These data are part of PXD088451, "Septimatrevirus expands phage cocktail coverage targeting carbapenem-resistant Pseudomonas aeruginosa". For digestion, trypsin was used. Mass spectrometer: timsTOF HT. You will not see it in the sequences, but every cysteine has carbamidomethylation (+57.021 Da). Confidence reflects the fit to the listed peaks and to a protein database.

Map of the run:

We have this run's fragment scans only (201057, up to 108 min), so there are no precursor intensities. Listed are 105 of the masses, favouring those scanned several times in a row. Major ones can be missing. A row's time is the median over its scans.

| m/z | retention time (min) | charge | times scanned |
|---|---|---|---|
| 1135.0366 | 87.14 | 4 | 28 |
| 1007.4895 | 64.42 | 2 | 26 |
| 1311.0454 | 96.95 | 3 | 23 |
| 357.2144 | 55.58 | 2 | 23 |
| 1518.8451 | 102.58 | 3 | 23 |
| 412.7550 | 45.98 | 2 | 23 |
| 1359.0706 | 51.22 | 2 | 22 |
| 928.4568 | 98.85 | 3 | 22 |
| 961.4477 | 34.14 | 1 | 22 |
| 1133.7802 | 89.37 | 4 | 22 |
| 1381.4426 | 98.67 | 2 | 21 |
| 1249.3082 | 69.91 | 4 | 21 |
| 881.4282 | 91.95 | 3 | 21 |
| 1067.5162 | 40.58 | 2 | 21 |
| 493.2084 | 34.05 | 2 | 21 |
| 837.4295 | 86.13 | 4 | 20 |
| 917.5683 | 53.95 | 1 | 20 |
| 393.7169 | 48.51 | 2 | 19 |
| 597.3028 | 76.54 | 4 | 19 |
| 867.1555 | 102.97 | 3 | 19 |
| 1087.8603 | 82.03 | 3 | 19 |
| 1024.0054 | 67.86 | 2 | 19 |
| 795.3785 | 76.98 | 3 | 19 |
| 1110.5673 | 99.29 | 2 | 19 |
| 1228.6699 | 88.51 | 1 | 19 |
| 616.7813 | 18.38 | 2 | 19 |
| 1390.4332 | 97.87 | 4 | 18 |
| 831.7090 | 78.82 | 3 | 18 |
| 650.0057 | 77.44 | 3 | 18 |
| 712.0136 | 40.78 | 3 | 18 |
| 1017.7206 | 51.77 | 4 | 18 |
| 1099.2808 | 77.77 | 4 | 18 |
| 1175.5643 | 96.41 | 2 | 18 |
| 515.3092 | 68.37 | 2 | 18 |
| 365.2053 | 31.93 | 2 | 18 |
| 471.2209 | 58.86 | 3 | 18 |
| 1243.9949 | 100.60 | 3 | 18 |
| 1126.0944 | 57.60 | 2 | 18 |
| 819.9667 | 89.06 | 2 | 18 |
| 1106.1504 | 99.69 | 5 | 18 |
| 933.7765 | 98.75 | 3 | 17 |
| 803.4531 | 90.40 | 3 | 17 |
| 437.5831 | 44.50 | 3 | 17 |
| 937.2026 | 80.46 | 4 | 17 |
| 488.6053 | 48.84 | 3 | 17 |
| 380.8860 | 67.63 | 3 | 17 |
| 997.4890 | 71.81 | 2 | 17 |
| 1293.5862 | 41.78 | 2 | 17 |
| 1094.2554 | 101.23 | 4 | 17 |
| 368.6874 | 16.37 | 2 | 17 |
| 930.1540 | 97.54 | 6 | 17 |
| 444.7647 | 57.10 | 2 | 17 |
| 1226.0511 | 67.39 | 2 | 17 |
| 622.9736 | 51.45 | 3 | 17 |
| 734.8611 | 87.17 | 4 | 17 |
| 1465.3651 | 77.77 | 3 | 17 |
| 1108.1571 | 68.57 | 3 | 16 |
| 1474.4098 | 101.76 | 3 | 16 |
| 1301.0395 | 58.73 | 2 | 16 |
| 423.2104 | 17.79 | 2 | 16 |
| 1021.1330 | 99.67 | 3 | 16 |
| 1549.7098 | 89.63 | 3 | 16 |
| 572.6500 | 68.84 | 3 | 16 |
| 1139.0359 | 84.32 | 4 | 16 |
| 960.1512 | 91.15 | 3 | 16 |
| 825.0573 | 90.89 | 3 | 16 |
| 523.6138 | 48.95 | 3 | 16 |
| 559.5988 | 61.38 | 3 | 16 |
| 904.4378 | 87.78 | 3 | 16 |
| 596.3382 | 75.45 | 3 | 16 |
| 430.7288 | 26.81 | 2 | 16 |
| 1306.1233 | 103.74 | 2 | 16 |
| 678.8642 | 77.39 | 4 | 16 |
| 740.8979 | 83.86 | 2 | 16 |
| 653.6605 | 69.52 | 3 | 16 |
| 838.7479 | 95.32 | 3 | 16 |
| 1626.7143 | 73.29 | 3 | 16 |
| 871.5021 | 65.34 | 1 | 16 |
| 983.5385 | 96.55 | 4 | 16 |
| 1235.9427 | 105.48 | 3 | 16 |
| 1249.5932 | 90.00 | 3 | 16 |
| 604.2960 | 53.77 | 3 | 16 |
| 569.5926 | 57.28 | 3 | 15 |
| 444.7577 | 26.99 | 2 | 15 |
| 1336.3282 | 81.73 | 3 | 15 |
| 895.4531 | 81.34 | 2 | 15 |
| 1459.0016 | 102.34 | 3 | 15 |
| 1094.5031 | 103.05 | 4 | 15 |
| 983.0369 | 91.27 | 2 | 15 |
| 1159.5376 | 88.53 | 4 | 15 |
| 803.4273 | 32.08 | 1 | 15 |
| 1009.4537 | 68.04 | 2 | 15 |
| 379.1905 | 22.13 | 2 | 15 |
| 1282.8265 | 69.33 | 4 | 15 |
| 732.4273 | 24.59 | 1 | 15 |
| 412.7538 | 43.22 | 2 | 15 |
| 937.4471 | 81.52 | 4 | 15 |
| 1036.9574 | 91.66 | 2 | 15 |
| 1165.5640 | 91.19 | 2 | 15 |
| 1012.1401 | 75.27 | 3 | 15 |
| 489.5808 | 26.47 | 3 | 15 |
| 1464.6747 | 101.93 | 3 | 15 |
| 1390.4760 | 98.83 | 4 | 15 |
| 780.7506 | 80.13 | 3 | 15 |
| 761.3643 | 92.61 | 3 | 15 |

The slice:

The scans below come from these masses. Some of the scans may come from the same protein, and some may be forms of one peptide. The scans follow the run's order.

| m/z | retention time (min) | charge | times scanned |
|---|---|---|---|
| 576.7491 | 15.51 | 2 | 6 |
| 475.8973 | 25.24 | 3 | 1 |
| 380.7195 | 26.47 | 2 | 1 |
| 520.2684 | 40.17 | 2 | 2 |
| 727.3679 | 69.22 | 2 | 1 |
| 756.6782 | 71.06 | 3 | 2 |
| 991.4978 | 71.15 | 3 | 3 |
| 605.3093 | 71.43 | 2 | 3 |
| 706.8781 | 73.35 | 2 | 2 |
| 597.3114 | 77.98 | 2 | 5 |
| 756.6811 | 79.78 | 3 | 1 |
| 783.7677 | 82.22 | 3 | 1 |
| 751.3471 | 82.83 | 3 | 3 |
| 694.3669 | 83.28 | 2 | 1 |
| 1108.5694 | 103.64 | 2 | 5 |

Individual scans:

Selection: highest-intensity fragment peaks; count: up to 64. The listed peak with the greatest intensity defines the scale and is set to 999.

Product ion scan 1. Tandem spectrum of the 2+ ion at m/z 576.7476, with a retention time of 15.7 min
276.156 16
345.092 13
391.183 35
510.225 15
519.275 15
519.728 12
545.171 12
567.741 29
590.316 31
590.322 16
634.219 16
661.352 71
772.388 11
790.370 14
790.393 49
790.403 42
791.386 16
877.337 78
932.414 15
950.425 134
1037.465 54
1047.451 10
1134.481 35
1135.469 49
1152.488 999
Annotated peaks:
- 276.156: y2+
- 391.183: y3+
- 519.275: y4+
- 590.316: y5+
- 661.352: y6+
- 790.393: y7+
- 950.425: y8+
- 1037.465: y9+
- 634.219: b6+
- 877.337: b8+
- 772.388: y7-H2O+
- 932.414: y8-H2O+
- 510.225: y9-H2O++
- 545.171: b5-H2O+
- 567.741: parent-H2O++
- 1152.488: parent+
First choice: DSCEAAKDEK
Match probability: 99%
Source protein: Phage protein (A0A6M4BD45, Pseudomonas phage Epa15)

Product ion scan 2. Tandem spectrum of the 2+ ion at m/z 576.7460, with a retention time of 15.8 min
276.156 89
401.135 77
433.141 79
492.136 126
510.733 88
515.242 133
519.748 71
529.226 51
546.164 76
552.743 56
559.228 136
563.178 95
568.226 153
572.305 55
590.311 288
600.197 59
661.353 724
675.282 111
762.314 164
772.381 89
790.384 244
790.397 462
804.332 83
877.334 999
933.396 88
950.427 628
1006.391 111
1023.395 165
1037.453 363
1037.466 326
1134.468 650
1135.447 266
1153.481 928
The same precursor as scan 1 and at about the same time. Shared peaks include scan 1's b8+, y2+, y5+, y6+, y7+, y8+ and y9+.
Annotated peaks:
- 276.156: y2+
- 590.311: y5+
- 661.353: y6+
- 790.397: y7+
- 950.427: y8+
- 1037.453: y9+
- 492.136: b4+
- 563.178: b5+
- 762.314: b7+
- 877.334: b8+
- 1006.391: b9+
- 572.305: y5-H2O+
- 772.381: y7-H2O+
- 933.396: y8-NH3+
- 568.226: parent-NH3++
First choice: DSCEAAKDEK
Match probability: 99%
Source protein: Phage protein (A0A6M4BD45, Pseudomonas phage Epa15)

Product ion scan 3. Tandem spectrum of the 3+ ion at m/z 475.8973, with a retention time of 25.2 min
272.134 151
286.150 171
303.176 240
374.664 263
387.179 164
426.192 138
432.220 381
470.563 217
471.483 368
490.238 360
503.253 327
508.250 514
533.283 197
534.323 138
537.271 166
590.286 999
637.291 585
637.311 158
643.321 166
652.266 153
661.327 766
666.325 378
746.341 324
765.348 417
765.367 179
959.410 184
Annotated peaks:
- 303.176: y2+
- 432.220: y3+
- 503.253: y4+
- 590.286: y5+
- 661.327: y6+
- 508.250: b5+
- 637.291: b6+
- 765.348: b7+
- 286.150: y2-NH3+
- 643.321: y6-H2O+
- 490.238: b5-H2O+
- 374.664: b7-NH3++
First choice: EHLGAEQASAEQR
Match probability: 99%

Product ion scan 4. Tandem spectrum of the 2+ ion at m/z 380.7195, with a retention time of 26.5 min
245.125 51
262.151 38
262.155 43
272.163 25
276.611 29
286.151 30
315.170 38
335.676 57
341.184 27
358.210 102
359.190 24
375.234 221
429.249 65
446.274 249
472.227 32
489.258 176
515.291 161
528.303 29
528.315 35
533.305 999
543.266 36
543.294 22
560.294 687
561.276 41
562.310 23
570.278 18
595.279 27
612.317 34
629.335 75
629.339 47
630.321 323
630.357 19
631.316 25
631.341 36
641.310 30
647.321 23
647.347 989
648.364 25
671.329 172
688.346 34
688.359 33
Annotated peaks:
- 262.151: y2+
- 375.234: y3+
- 446.274: y4+
- 533.305: y5+
- 647.347: y6+
- 315.170: b3+
- 245.125: y2-NH3+
- 358.210: y3-NH3+
- 429.249: y4-NH3+
- 515.291: y5-H2O+
- 629.335: y6-H2O+
- 630.321: y6-NH3+
- 272.163: int(SAI)
- 359.190: int(SAIS)
First choice: LNSAISR
Match probability: 95%

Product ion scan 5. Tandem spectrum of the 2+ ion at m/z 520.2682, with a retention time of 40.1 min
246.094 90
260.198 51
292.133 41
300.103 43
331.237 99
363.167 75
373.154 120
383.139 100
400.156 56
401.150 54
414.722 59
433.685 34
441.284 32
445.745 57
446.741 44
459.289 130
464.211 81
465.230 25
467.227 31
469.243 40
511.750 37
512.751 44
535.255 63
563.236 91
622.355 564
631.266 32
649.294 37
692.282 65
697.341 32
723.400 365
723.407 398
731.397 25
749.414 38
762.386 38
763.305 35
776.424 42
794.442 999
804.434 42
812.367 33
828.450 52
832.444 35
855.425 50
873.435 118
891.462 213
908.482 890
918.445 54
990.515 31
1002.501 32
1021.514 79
Annotated peaks:
- 260.198: y2+
- 331.237: y3+
- 459.289: y4+
- 622.355: y5+
- 723.407: y6+
- 794.442: y7+
- 908.482: y8+
- 246.094: b2+
- 441.284: y4-H2O+
- 776.424: y7-H2O+
- 891.462: y8-NH3+
- 445.745: y8-H2O++
- 300.103: b3-NH3+
- 401.150: b4-NH3+
- 563.236: b5-H2O+
- 692.282: b6-NH3+
- 763.305: b7-NH3+
- 511.750: parent-NH3++
- 363.167: int(YQA)
- 464.211: int(ATYQ)
First choice: MNATYQALK
Match probability: 99%
Source protein: Phage protein (A0A6M4BD45, Pseudomonas phage Epa15)

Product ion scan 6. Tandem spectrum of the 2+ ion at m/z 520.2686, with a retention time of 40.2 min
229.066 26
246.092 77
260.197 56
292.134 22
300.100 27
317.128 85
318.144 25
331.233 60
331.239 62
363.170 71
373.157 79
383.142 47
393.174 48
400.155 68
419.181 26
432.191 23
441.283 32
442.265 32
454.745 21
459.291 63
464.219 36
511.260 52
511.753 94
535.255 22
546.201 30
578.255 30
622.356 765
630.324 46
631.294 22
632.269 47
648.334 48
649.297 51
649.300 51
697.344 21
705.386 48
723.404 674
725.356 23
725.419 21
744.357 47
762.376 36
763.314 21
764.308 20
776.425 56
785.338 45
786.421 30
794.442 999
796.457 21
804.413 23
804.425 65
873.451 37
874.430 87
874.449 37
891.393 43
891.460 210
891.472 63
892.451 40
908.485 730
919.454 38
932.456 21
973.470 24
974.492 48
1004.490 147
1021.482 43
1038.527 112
Same precursor as scan 5 and at about the same time. Shared peaks include that scan's b2+, y2+, y3+, y4+, y5+, y6+, y7+ and y8+.
Annotated peaks:
- 260.197: y2+
- 331.233: y3+
- 459.291: y4+
- 622.356: y5+
- 723.404: y6+
- 794.442: y7+
- 908.485: y8+
- 454.745: y8++
- 246.092: b2+
- 317.128: b3+
- 441.283: y4-H2O+
- 442.265: y4-NH3+
- 705.386: y6-H2O+
- 776.425: y7-H2O+
- 891.460: y8-NH3+
- 229.066: b2-NH3+
- 300.100: b3-NH3+
- 763.314: b7-NH3+
- 511.260: parent-H2O++
- 511.753: parent-NH3++
- 363.170: int(YQA)
- 393.174: int(TYQ)
First choice: MNATYQALK
Match probability: 99%
Source protein: Phage protein (A0A6M4BD45, Pseudomonas phage Epa15)

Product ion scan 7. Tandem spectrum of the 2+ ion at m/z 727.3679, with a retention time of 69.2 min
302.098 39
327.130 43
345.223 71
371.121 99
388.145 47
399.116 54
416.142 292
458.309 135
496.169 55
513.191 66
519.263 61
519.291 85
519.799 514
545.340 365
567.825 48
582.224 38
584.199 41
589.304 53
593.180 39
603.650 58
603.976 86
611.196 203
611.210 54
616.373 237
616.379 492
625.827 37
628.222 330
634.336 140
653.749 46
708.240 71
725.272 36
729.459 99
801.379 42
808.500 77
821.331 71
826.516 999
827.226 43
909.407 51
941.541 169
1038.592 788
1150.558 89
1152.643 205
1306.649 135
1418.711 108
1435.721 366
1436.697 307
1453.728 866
Annotated peaks:
- 345.223: y3+
- 458.309: y4+
- 545.340: y5+
- 616.379: y6+
- 729.459: y7+
- 826.516: y8+
- 941.541: y9+
- 1038.592: y10+
- 519.799: y10++
- 1152.643: y11+
- 634.336: y12++
- 302.098: b3+
- 416.142: b4+
- 513.191: b5+
- 628.222: b6+
- 725.272: b7+
- 909.407: b9+
- 808.500: y8-H2O+
- 567.825: y11-H2O++
- 625.827: y12-NH3++
- 399.116: b4-NH3+
- 496.169: b5-NH3+
- 611.196: b6-NH3+
- 708.240: b7-NH3+
- 821.331: b8-NH3+
- 388.145: a4+
- 1453.728: parent+
- 327.130: int(DNP)
First choice: GEDNPDPIASLGIR
Match probability: 99%

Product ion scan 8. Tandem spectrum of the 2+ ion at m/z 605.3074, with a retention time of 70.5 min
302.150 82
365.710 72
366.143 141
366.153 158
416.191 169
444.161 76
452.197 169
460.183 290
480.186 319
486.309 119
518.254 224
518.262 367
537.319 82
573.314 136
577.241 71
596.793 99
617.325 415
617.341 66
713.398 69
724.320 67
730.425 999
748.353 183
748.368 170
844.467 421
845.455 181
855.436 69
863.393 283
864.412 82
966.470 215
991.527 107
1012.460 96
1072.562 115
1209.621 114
Annotated peaks:
- 486.309: y4+
- 730.425: y6+
- 365.710: y6++
- 844.467: y7+
- 991.527: y8+
- 366.153: b3+
- 480.186: b4+
- 577.241: b5+
- 724.320: b6+
- 713.398: y6-NH3+
- 302.150: b3-CH4SO+
- 416.191: b4-CH4SO+
- 452.197: a4+
- 596.793: parent-NH3++
First choice: M[Oxidation]AFNPFPTIR
Match probability: 99%

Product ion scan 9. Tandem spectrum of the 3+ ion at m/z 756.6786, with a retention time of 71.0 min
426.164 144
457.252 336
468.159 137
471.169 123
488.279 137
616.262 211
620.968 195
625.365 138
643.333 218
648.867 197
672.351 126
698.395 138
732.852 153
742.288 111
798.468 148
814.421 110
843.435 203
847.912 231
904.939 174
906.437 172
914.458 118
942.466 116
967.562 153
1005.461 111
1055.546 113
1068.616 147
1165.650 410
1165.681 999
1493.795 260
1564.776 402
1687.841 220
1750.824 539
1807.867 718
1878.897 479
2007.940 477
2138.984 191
Annotated peaks:
- 625.365: y5+
- 843.435: y7+
- 1564.776: y14+
- 1750.824: y16+
- 1807.867: y17+
- 1878.897: y18+
- 2007.940: y19+
- 2138.984: y20+
- 471.169: int(M[Oxidation]AHD)
First choice: EMEAGGETYSDAIAM[Oxidation]AHDLIK
Match probability: 90%
Source protein: Phage protein (A0A6M4BD45, Pseudomonas phage Epa15)

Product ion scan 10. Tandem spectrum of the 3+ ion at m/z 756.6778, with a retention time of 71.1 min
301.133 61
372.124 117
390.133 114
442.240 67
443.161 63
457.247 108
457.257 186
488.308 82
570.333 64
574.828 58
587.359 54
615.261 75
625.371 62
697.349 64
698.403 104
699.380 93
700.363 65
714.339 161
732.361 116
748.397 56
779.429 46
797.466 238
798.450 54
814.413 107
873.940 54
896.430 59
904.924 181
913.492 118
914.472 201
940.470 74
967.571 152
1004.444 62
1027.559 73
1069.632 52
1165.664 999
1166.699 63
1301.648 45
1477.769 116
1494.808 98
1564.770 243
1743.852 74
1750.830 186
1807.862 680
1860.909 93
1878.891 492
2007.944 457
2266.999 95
Same precursor as scan 9 and at about the same time. The peaks in common include scan 9's y5+, y14+, y16+, y17+, y18+ and y19+.
Annotated peaks:
- 488.308: y4+
- 625.371: y5+
- 914.472: y8+
- 1027.559: y9+
- 732.361: y13++
- 1564.770: y14+
- 1750.830: y16+
- 1807.862: y17+
- 1878.891: y18+
- 2007.944: y19+
- 390.133: b3+
- 700.363: y13-CH4SO++
- 1743.852: y17-CH4SO+
- 372.124: b3-H2O+
- 443.161: b4-H2O+
First choice: EMEAGGETYSDAIAM[Oxidation]AHDLIK
Match probability: 99%
Source protein: Phage protein (A0A6M4BD45, Pseudomonas phage Epa15)

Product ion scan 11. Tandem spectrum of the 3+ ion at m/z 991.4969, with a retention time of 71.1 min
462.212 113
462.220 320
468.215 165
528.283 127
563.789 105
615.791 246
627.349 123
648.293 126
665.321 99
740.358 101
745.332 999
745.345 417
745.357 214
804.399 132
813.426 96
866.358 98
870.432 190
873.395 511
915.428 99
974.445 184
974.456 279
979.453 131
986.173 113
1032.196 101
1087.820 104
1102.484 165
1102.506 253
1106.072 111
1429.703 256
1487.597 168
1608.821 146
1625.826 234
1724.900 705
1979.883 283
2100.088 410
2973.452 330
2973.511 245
Annotated peaks:
- 462.220: y4+
- 648.293: y6+
- 745.332: y7+
- 873.395: y8+
- 974.445: y9+
- 1102.506: y10+
- 615.791: y11++
- 665.321: y12++
- 528.283: b6+
- 627.349: b7+
- 870.432: b9+
- 1429.703: b14+
- 2100.088: b20+
- 1625.826: b16-H2O+
- 1724.900: b17-H2O+
First choice: AVTQGAVDQANVFQLTVQQTQPGEEDAK
Match probability: 90%

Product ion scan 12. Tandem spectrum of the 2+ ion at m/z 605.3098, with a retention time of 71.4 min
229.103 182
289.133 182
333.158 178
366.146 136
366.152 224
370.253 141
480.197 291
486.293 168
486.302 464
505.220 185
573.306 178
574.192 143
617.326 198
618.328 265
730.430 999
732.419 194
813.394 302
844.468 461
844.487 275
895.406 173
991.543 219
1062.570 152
The same precursor as scan 8. The peaks in common include that scan's b3+, b4+, y4+, y6+, y7+ and y8+.
Annotated peaks:
- 486.302: y4+
- 730.430: y6+
- 844.468: y7+
- 991.543: y8+
- 1062.570: y9+
- 366.146: b3+
- 480.197: b4+
- 573.306: parent-CH4SO++
- 333.158: int(AFN)
First choice: M[Oxidation]AFNPFPTIR
Match probability: 99%

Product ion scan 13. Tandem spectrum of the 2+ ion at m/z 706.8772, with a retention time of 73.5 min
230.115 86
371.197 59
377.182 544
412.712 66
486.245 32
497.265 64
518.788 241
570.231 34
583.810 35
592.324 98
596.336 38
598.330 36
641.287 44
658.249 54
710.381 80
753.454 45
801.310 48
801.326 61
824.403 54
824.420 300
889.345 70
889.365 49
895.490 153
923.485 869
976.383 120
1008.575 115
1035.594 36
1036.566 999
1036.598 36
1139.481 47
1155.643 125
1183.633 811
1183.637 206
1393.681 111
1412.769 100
Annotated peaks:
- 230.115: y2+
- 377.182: y3+
- 497.265: b4+
- 596.336: b5+
- 710.381: b6+
- 824.420: b7+
- 412.712: b7++
- 923.485: b8+
- 1036.566: b9+
- 518.788: b9++
- 1183.637: b10+
- 592.324: b10++
- 583.810: b10-NH3++
- 895.490: a8+
- 1008.575: a9+
- 1155.643: a10+
First choice: RPWGVNNVIFPN
Match probability: 99%

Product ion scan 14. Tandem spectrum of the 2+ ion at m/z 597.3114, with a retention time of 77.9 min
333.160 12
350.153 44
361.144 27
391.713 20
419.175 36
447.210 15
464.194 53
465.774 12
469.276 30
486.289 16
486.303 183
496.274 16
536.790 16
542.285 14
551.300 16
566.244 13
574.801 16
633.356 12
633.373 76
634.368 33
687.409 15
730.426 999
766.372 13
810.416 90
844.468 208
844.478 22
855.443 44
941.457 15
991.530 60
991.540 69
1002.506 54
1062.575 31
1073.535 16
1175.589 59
Relative to scan 8, the neutral mass is about 15.99 Da lighter. Shared peaks include scan 8's y4+, y6+, y7+ and y8+. Shifted by that mass: that scan's b3+ to 350.153, b4+ to 464.194.
Annotated peaks:
- 486.303: y4+
- 633.373: y5+
- 730.426: y6+
- 844.468: y7+
- 991.540: y8+
- 496.274: y8++
- 1062.575: y9+
- 350.153: b3+
- 464.194: b4+
- 469.276: y4-NH3+
First choice: MAFNPFPTIR
Match probability: 99%

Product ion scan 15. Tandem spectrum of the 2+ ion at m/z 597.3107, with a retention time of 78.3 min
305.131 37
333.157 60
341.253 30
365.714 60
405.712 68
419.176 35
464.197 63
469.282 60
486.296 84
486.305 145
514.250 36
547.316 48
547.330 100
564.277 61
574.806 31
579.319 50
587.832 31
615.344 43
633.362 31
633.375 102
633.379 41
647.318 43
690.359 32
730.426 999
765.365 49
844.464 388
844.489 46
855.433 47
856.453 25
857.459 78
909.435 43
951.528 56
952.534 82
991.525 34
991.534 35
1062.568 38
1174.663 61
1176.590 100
The same precursor as scan 14 and at about the same time. Recurring here: scan 14's b4+, y4+, y5+, y6+, y7+, y8+ and y9+.
Annotated peaks:
- 486.305: y4+
- 633.375: y5+
- 730.426: y6+
- 365.714: y6++
- 844.464: y7+
- 991.534: y8+
- 1062.568: y9+
- 464.197: b4+
- 469.282: y4-NH3+
- 333.157: int(AFN)
First choice: MAFNPFPTIR
Match probability: 99%

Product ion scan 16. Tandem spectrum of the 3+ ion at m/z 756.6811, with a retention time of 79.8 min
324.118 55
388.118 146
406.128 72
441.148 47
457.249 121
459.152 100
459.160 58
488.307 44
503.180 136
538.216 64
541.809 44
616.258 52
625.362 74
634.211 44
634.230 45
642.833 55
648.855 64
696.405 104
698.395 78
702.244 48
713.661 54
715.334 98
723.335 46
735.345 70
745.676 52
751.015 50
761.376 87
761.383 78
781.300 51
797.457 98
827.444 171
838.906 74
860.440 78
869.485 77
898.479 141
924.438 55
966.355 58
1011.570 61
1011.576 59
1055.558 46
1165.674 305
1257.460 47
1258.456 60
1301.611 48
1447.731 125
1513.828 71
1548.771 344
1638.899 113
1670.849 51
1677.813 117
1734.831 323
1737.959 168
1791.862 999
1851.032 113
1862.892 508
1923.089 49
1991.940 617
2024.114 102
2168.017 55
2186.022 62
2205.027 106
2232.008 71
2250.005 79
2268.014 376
Annotated peaks:
- 488.307: y4+
- 625.362: y5+
- 696.405: y6+
- 827.444: y7+
- 898.479: y8+
- 1011.570: y9+
- 541.809: y10++
- 642.833: y12++
- 1447.731: y13+
- 1548.771: y14+
- 1677.813: y15+
- 1734.831: y16+
- 1791.862: y17+
- 1862.892: y18+
- 1991.940: y19+
- 713.661: y20+++
- 406.128: b3+
- 1257.460: b12+
- 388.118: b3-H2O+
- 459.152: b4-H2O+
- 702.244: b7-H2O+
- 966.355: b9-H2O+
- 735.345: parent-CH4SO+++
- 2268.014: parent+
- 1258.456: b12+ isotope
First choice: EM[Oxidation]EAGGETYSDAIAMAHDLIK
Match probability: 99%
Source protein: Phage protein (A0A6M4BD45, Pseudomonas phage Epa15)

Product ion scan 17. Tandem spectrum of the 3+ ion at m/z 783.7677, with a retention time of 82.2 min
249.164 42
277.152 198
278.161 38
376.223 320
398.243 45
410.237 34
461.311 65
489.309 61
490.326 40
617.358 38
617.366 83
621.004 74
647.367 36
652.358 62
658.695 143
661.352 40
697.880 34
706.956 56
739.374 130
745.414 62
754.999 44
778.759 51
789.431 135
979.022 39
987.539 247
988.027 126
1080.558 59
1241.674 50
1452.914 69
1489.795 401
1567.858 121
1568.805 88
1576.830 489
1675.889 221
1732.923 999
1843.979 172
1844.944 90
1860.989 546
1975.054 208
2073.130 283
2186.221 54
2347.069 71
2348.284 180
Annotated peaks:
- 739.374: y6+
- 1080.558: y9+
- 661.352: y11++
- 1489.795: y13+
- 745.414: y13++
- 1576.830: y14+
- 1675.889: y15+
- 1732.923: y16+
- 987.539: y18++
- 658.695: y18+++
- 2073.130: y19+
- 2186.221: y20+
- 277.152: b2+
- 376.223: b3+
- 489.309: b4+
- 617.366: b5+
- 1860.989: b17+
- 652.358: y11-H2O++
- 979.022: y18-NH3++
- 1843.979: b17-NH3+
- 249.164: a2+
- 461.311: a4+
- 410.237: int(PAQL)
First choice: YLVLQGVSPAQLELVSYGKER
Match probability: 99%

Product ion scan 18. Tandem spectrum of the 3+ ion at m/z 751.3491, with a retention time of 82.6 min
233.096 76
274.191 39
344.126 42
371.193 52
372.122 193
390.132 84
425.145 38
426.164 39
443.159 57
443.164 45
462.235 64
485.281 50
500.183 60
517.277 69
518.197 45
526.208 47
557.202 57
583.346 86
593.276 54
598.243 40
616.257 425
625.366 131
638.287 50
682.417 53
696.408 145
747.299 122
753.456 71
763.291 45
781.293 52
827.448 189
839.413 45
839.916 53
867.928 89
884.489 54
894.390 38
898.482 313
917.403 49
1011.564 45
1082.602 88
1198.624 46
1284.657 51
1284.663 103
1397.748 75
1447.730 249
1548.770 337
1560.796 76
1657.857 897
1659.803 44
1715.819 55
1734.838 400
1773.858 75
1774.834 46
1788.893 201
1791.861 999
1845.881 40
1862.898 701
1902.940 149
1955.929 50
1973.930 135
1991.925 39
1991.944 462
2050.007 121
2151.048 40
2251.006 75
Against scan 10, this peptide measures about 15.99 Da lighter. The peaks in common include scan 10's b3+ and y5+. Moved by the same mass: scan 10's y8+ to 898.482, y9+ to 1011.564, y14+ to 1548.770, y16+ to 1734.838, y17+ to 1791.861.
Annotated peaks:
- 625.366: y5+
- 696.408: y6+
- 827.448: y7+
- 898.482: y8+
- 1011.564: y9+
- 1082.602: y10+
- 1284.663: y12+
- 1447.730: y13+
- 1548.770: y14+
- 839.413: y15++
- 1734.838: y16+
- 867.928: y16++
- 1791.861: y17+
- 1862.898: y18+
- 1991.944: y19+
- 390.132: b3+
- 518.197: b5+
- 1659.803: y15-H2O+
- 1773.858: y17-H2O+
- 1774.834: y17-NH3+
- 1845.881: y18-NH3+
- 1973.930: y19-H2O+
- 372.122: b3-H2O+
- 443.159: b4-H2O+
- 500.183: b5-H2O+
- 557.202: b6-H2O+
- 233.096: a2+
- 371.193: int(DAIA)
- 839.916: y15++ isotope
First choice: EMEAGGETYSDAIAMAHDLIK
Match probability: 99%
Source protein: Phage protein (A0A6M4BD45, Pseudomonas phage Epa15)

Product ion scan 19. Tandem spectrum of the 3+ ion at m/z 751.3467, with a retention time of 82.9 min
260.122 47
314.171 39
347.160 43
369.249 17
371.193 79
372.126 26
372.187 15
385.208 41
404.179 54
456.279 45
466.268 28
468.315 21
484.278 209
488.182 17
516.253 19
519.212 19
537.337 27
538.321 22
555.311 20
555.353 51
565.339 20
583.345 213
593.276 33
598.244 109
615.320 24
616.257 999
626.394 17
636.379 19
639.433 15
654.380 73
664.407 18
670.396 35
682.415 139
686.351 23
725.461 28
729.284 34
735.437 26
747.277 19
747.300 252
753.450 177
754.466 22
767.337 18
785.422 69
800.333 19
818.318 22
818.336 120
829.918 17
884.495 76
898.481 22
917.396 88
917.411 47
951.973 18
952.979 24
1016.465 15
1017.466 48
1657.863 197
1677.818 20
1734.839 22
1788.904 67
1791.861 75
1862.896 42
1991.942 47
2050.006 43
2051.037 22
Same precursor as scan 18 and at about the same time. The peaks in common include that scan's y8+, y16+, y17+, y18+ and y19+.
Annotated peaks:
- 898.481: y8+
- 1677.818: y15+
- 1734.839: y16+
- 1791.861: y17+
- 1862.896: y18+
- 1991.942: y19+
- 372.126: b3-H2O+
First choice: EMEAGGETYSDAIAMAHDLIK
Match probability: 90%
Source protein: Phage protein (A0A6M4BD45, Pseudomonas phage Epa15)

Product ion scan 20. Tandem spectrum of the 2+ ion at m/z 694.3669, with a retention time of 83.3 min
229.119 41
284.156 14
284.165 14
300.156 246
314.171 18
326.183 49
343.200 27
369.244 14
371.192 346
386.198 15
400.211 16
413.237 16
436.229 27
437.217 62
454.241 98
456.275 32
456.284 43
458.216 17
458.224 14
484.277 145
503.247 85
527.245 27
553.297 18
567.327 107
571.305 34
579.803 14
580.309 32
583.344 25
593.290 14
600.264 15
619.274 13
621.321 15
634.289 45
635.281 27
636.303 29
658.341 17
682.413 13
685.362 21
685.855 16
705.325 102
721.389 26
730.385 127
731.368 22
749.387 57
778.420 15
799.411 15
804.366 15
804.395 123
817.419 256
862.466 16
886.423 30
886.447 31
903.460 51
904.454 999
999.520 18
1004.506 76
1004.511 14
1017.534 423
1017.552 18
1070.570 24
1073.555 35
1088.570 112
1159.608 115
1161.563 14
Annotated peaks:
- 326.183: y3+
- 454.241: y4+
- 567.327: y5+
- 730.385: y6+
- 817.419: y7+
- 904.454: y8+
- 1017.534: y9+
- 1088.570: y10+
- 1159.608: y11+
- 580.309: y11++
- 229.119: b2+
- 300.156: b3+
- 371.192: b4+
- 484.277: b5+
- 571.305: b6+
- 658.341: b7+
- 436.229: y4-H2O+
- 437.217: y4-NH3+
- 799.411: y7-H2O+
- 400.211: y7-H2O++
- 886.447: y8-H2O+
- 999.520: y9-H2O+
- 1070.570: y10-H2O+
- 553.297: b6-H2O+
- 343.200: a4+
- 456.284: a5+
- 685.362: parent-H2O++
- 685.855: parent-NH3++
First choice: DIAAISSYIQGLH
Match probability: 99%
Probable co-eluting peptide: DVVGLVVAMPDGSK/2 at m/z 693.87, with b3+ 314.171, y5+ 503.247, b6+ 583.344, y6+ 634.289, b7+ 682.413, y7+ 705.325, y8+ 804.395, y9+ 903.460

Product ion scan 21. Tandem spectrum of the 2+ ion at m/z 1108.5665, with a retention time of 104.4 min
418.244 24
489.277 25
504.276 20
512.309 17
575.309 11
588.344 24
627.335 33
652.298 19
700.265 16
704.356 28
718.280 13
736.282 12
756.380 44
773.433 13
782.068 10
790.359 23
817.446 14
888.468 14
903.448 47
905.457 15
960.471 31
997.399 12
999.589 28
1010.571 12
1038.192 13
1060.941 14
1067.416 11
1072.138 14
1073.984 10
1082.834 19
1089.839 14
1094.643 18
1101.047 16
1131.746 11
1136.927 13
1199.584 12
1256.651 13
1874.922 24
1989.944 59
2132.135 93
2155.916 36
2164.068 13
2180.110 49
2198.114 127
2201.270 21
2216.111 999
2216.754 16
Annotated peaks:
- 504.276: y4+
- 575.309: y5+
- 704.356: y6+
- 817.446: y7+
- 888.468: y8+
- 1256.651: y12+
- 1874.922: y18+
- 1989.944: y19+
- 512.309: b5+
- 627.335: b6+
- 756.380: b7+
- 903.448: b8+
- 960.471: b9+
- 1199.584: b12+
- 2216.111: parent+
First choice: LLDGLDEFGPAAEALEAELSR
Match probability: 99%

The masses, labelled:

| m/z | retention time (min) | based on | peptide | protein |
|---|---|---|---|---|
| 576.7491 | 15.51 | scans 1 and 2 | DSCEAAKDEK | Phage protein (A0A6M4BD45) |
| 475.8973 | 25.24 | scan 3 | EHLGAEQASAEQR | - |
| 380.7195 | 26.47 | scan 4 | LNSAISR | - |
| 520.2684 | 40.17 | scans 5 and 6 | MNATYQALK | Phage protein (A0A6M4BD45) |
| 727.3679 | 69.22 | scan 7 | GEDNPDPIASLGIR | - |
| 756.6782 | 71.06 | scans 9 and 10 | EMEAGGETYSDAIAM[Oxidation]AHDLIK | Phage protein (A0A6M4BD45) |
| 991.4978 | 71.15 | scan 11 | AVTQGAVDQANVFQLTVQQTQPGEEDAK | - |
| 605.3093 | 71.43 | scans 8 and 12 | M[Oxidation]AFNPFPTIR | - |
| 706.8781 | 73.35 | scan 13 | RPWGVNNVIFPN | - |
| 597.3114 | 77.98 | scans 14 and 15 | MAFNPFPTIR | - |
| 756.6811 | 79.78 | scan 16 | EM[Oxidation]EAGGETYSDAIAMAHDLIK | Phage protein (A0A6M4BD45) |
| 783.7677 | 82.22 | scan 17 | YLVLQGVSPAQLELVSYGKER | - |
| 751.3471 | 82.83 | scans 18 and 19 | EMEAGGETYSDAIAMAHDLIK | Phage protein (A0A6M4BD45) |
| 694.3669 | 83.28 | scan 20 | DIAAISSYIQGLH | - |
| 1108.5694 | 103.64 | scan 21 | LLDGLDEFGPAAEALEAELSR | - |

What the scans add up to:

- Scans 1, 2, 5, 6, 9, 10, 16, 18 and 19: 3 peptides of Phage protein (A0A6M4BD45, Pseudomonas phage Epa15). These scans cover residues 1-9, 13-22 and 40-60 of its 64 residues.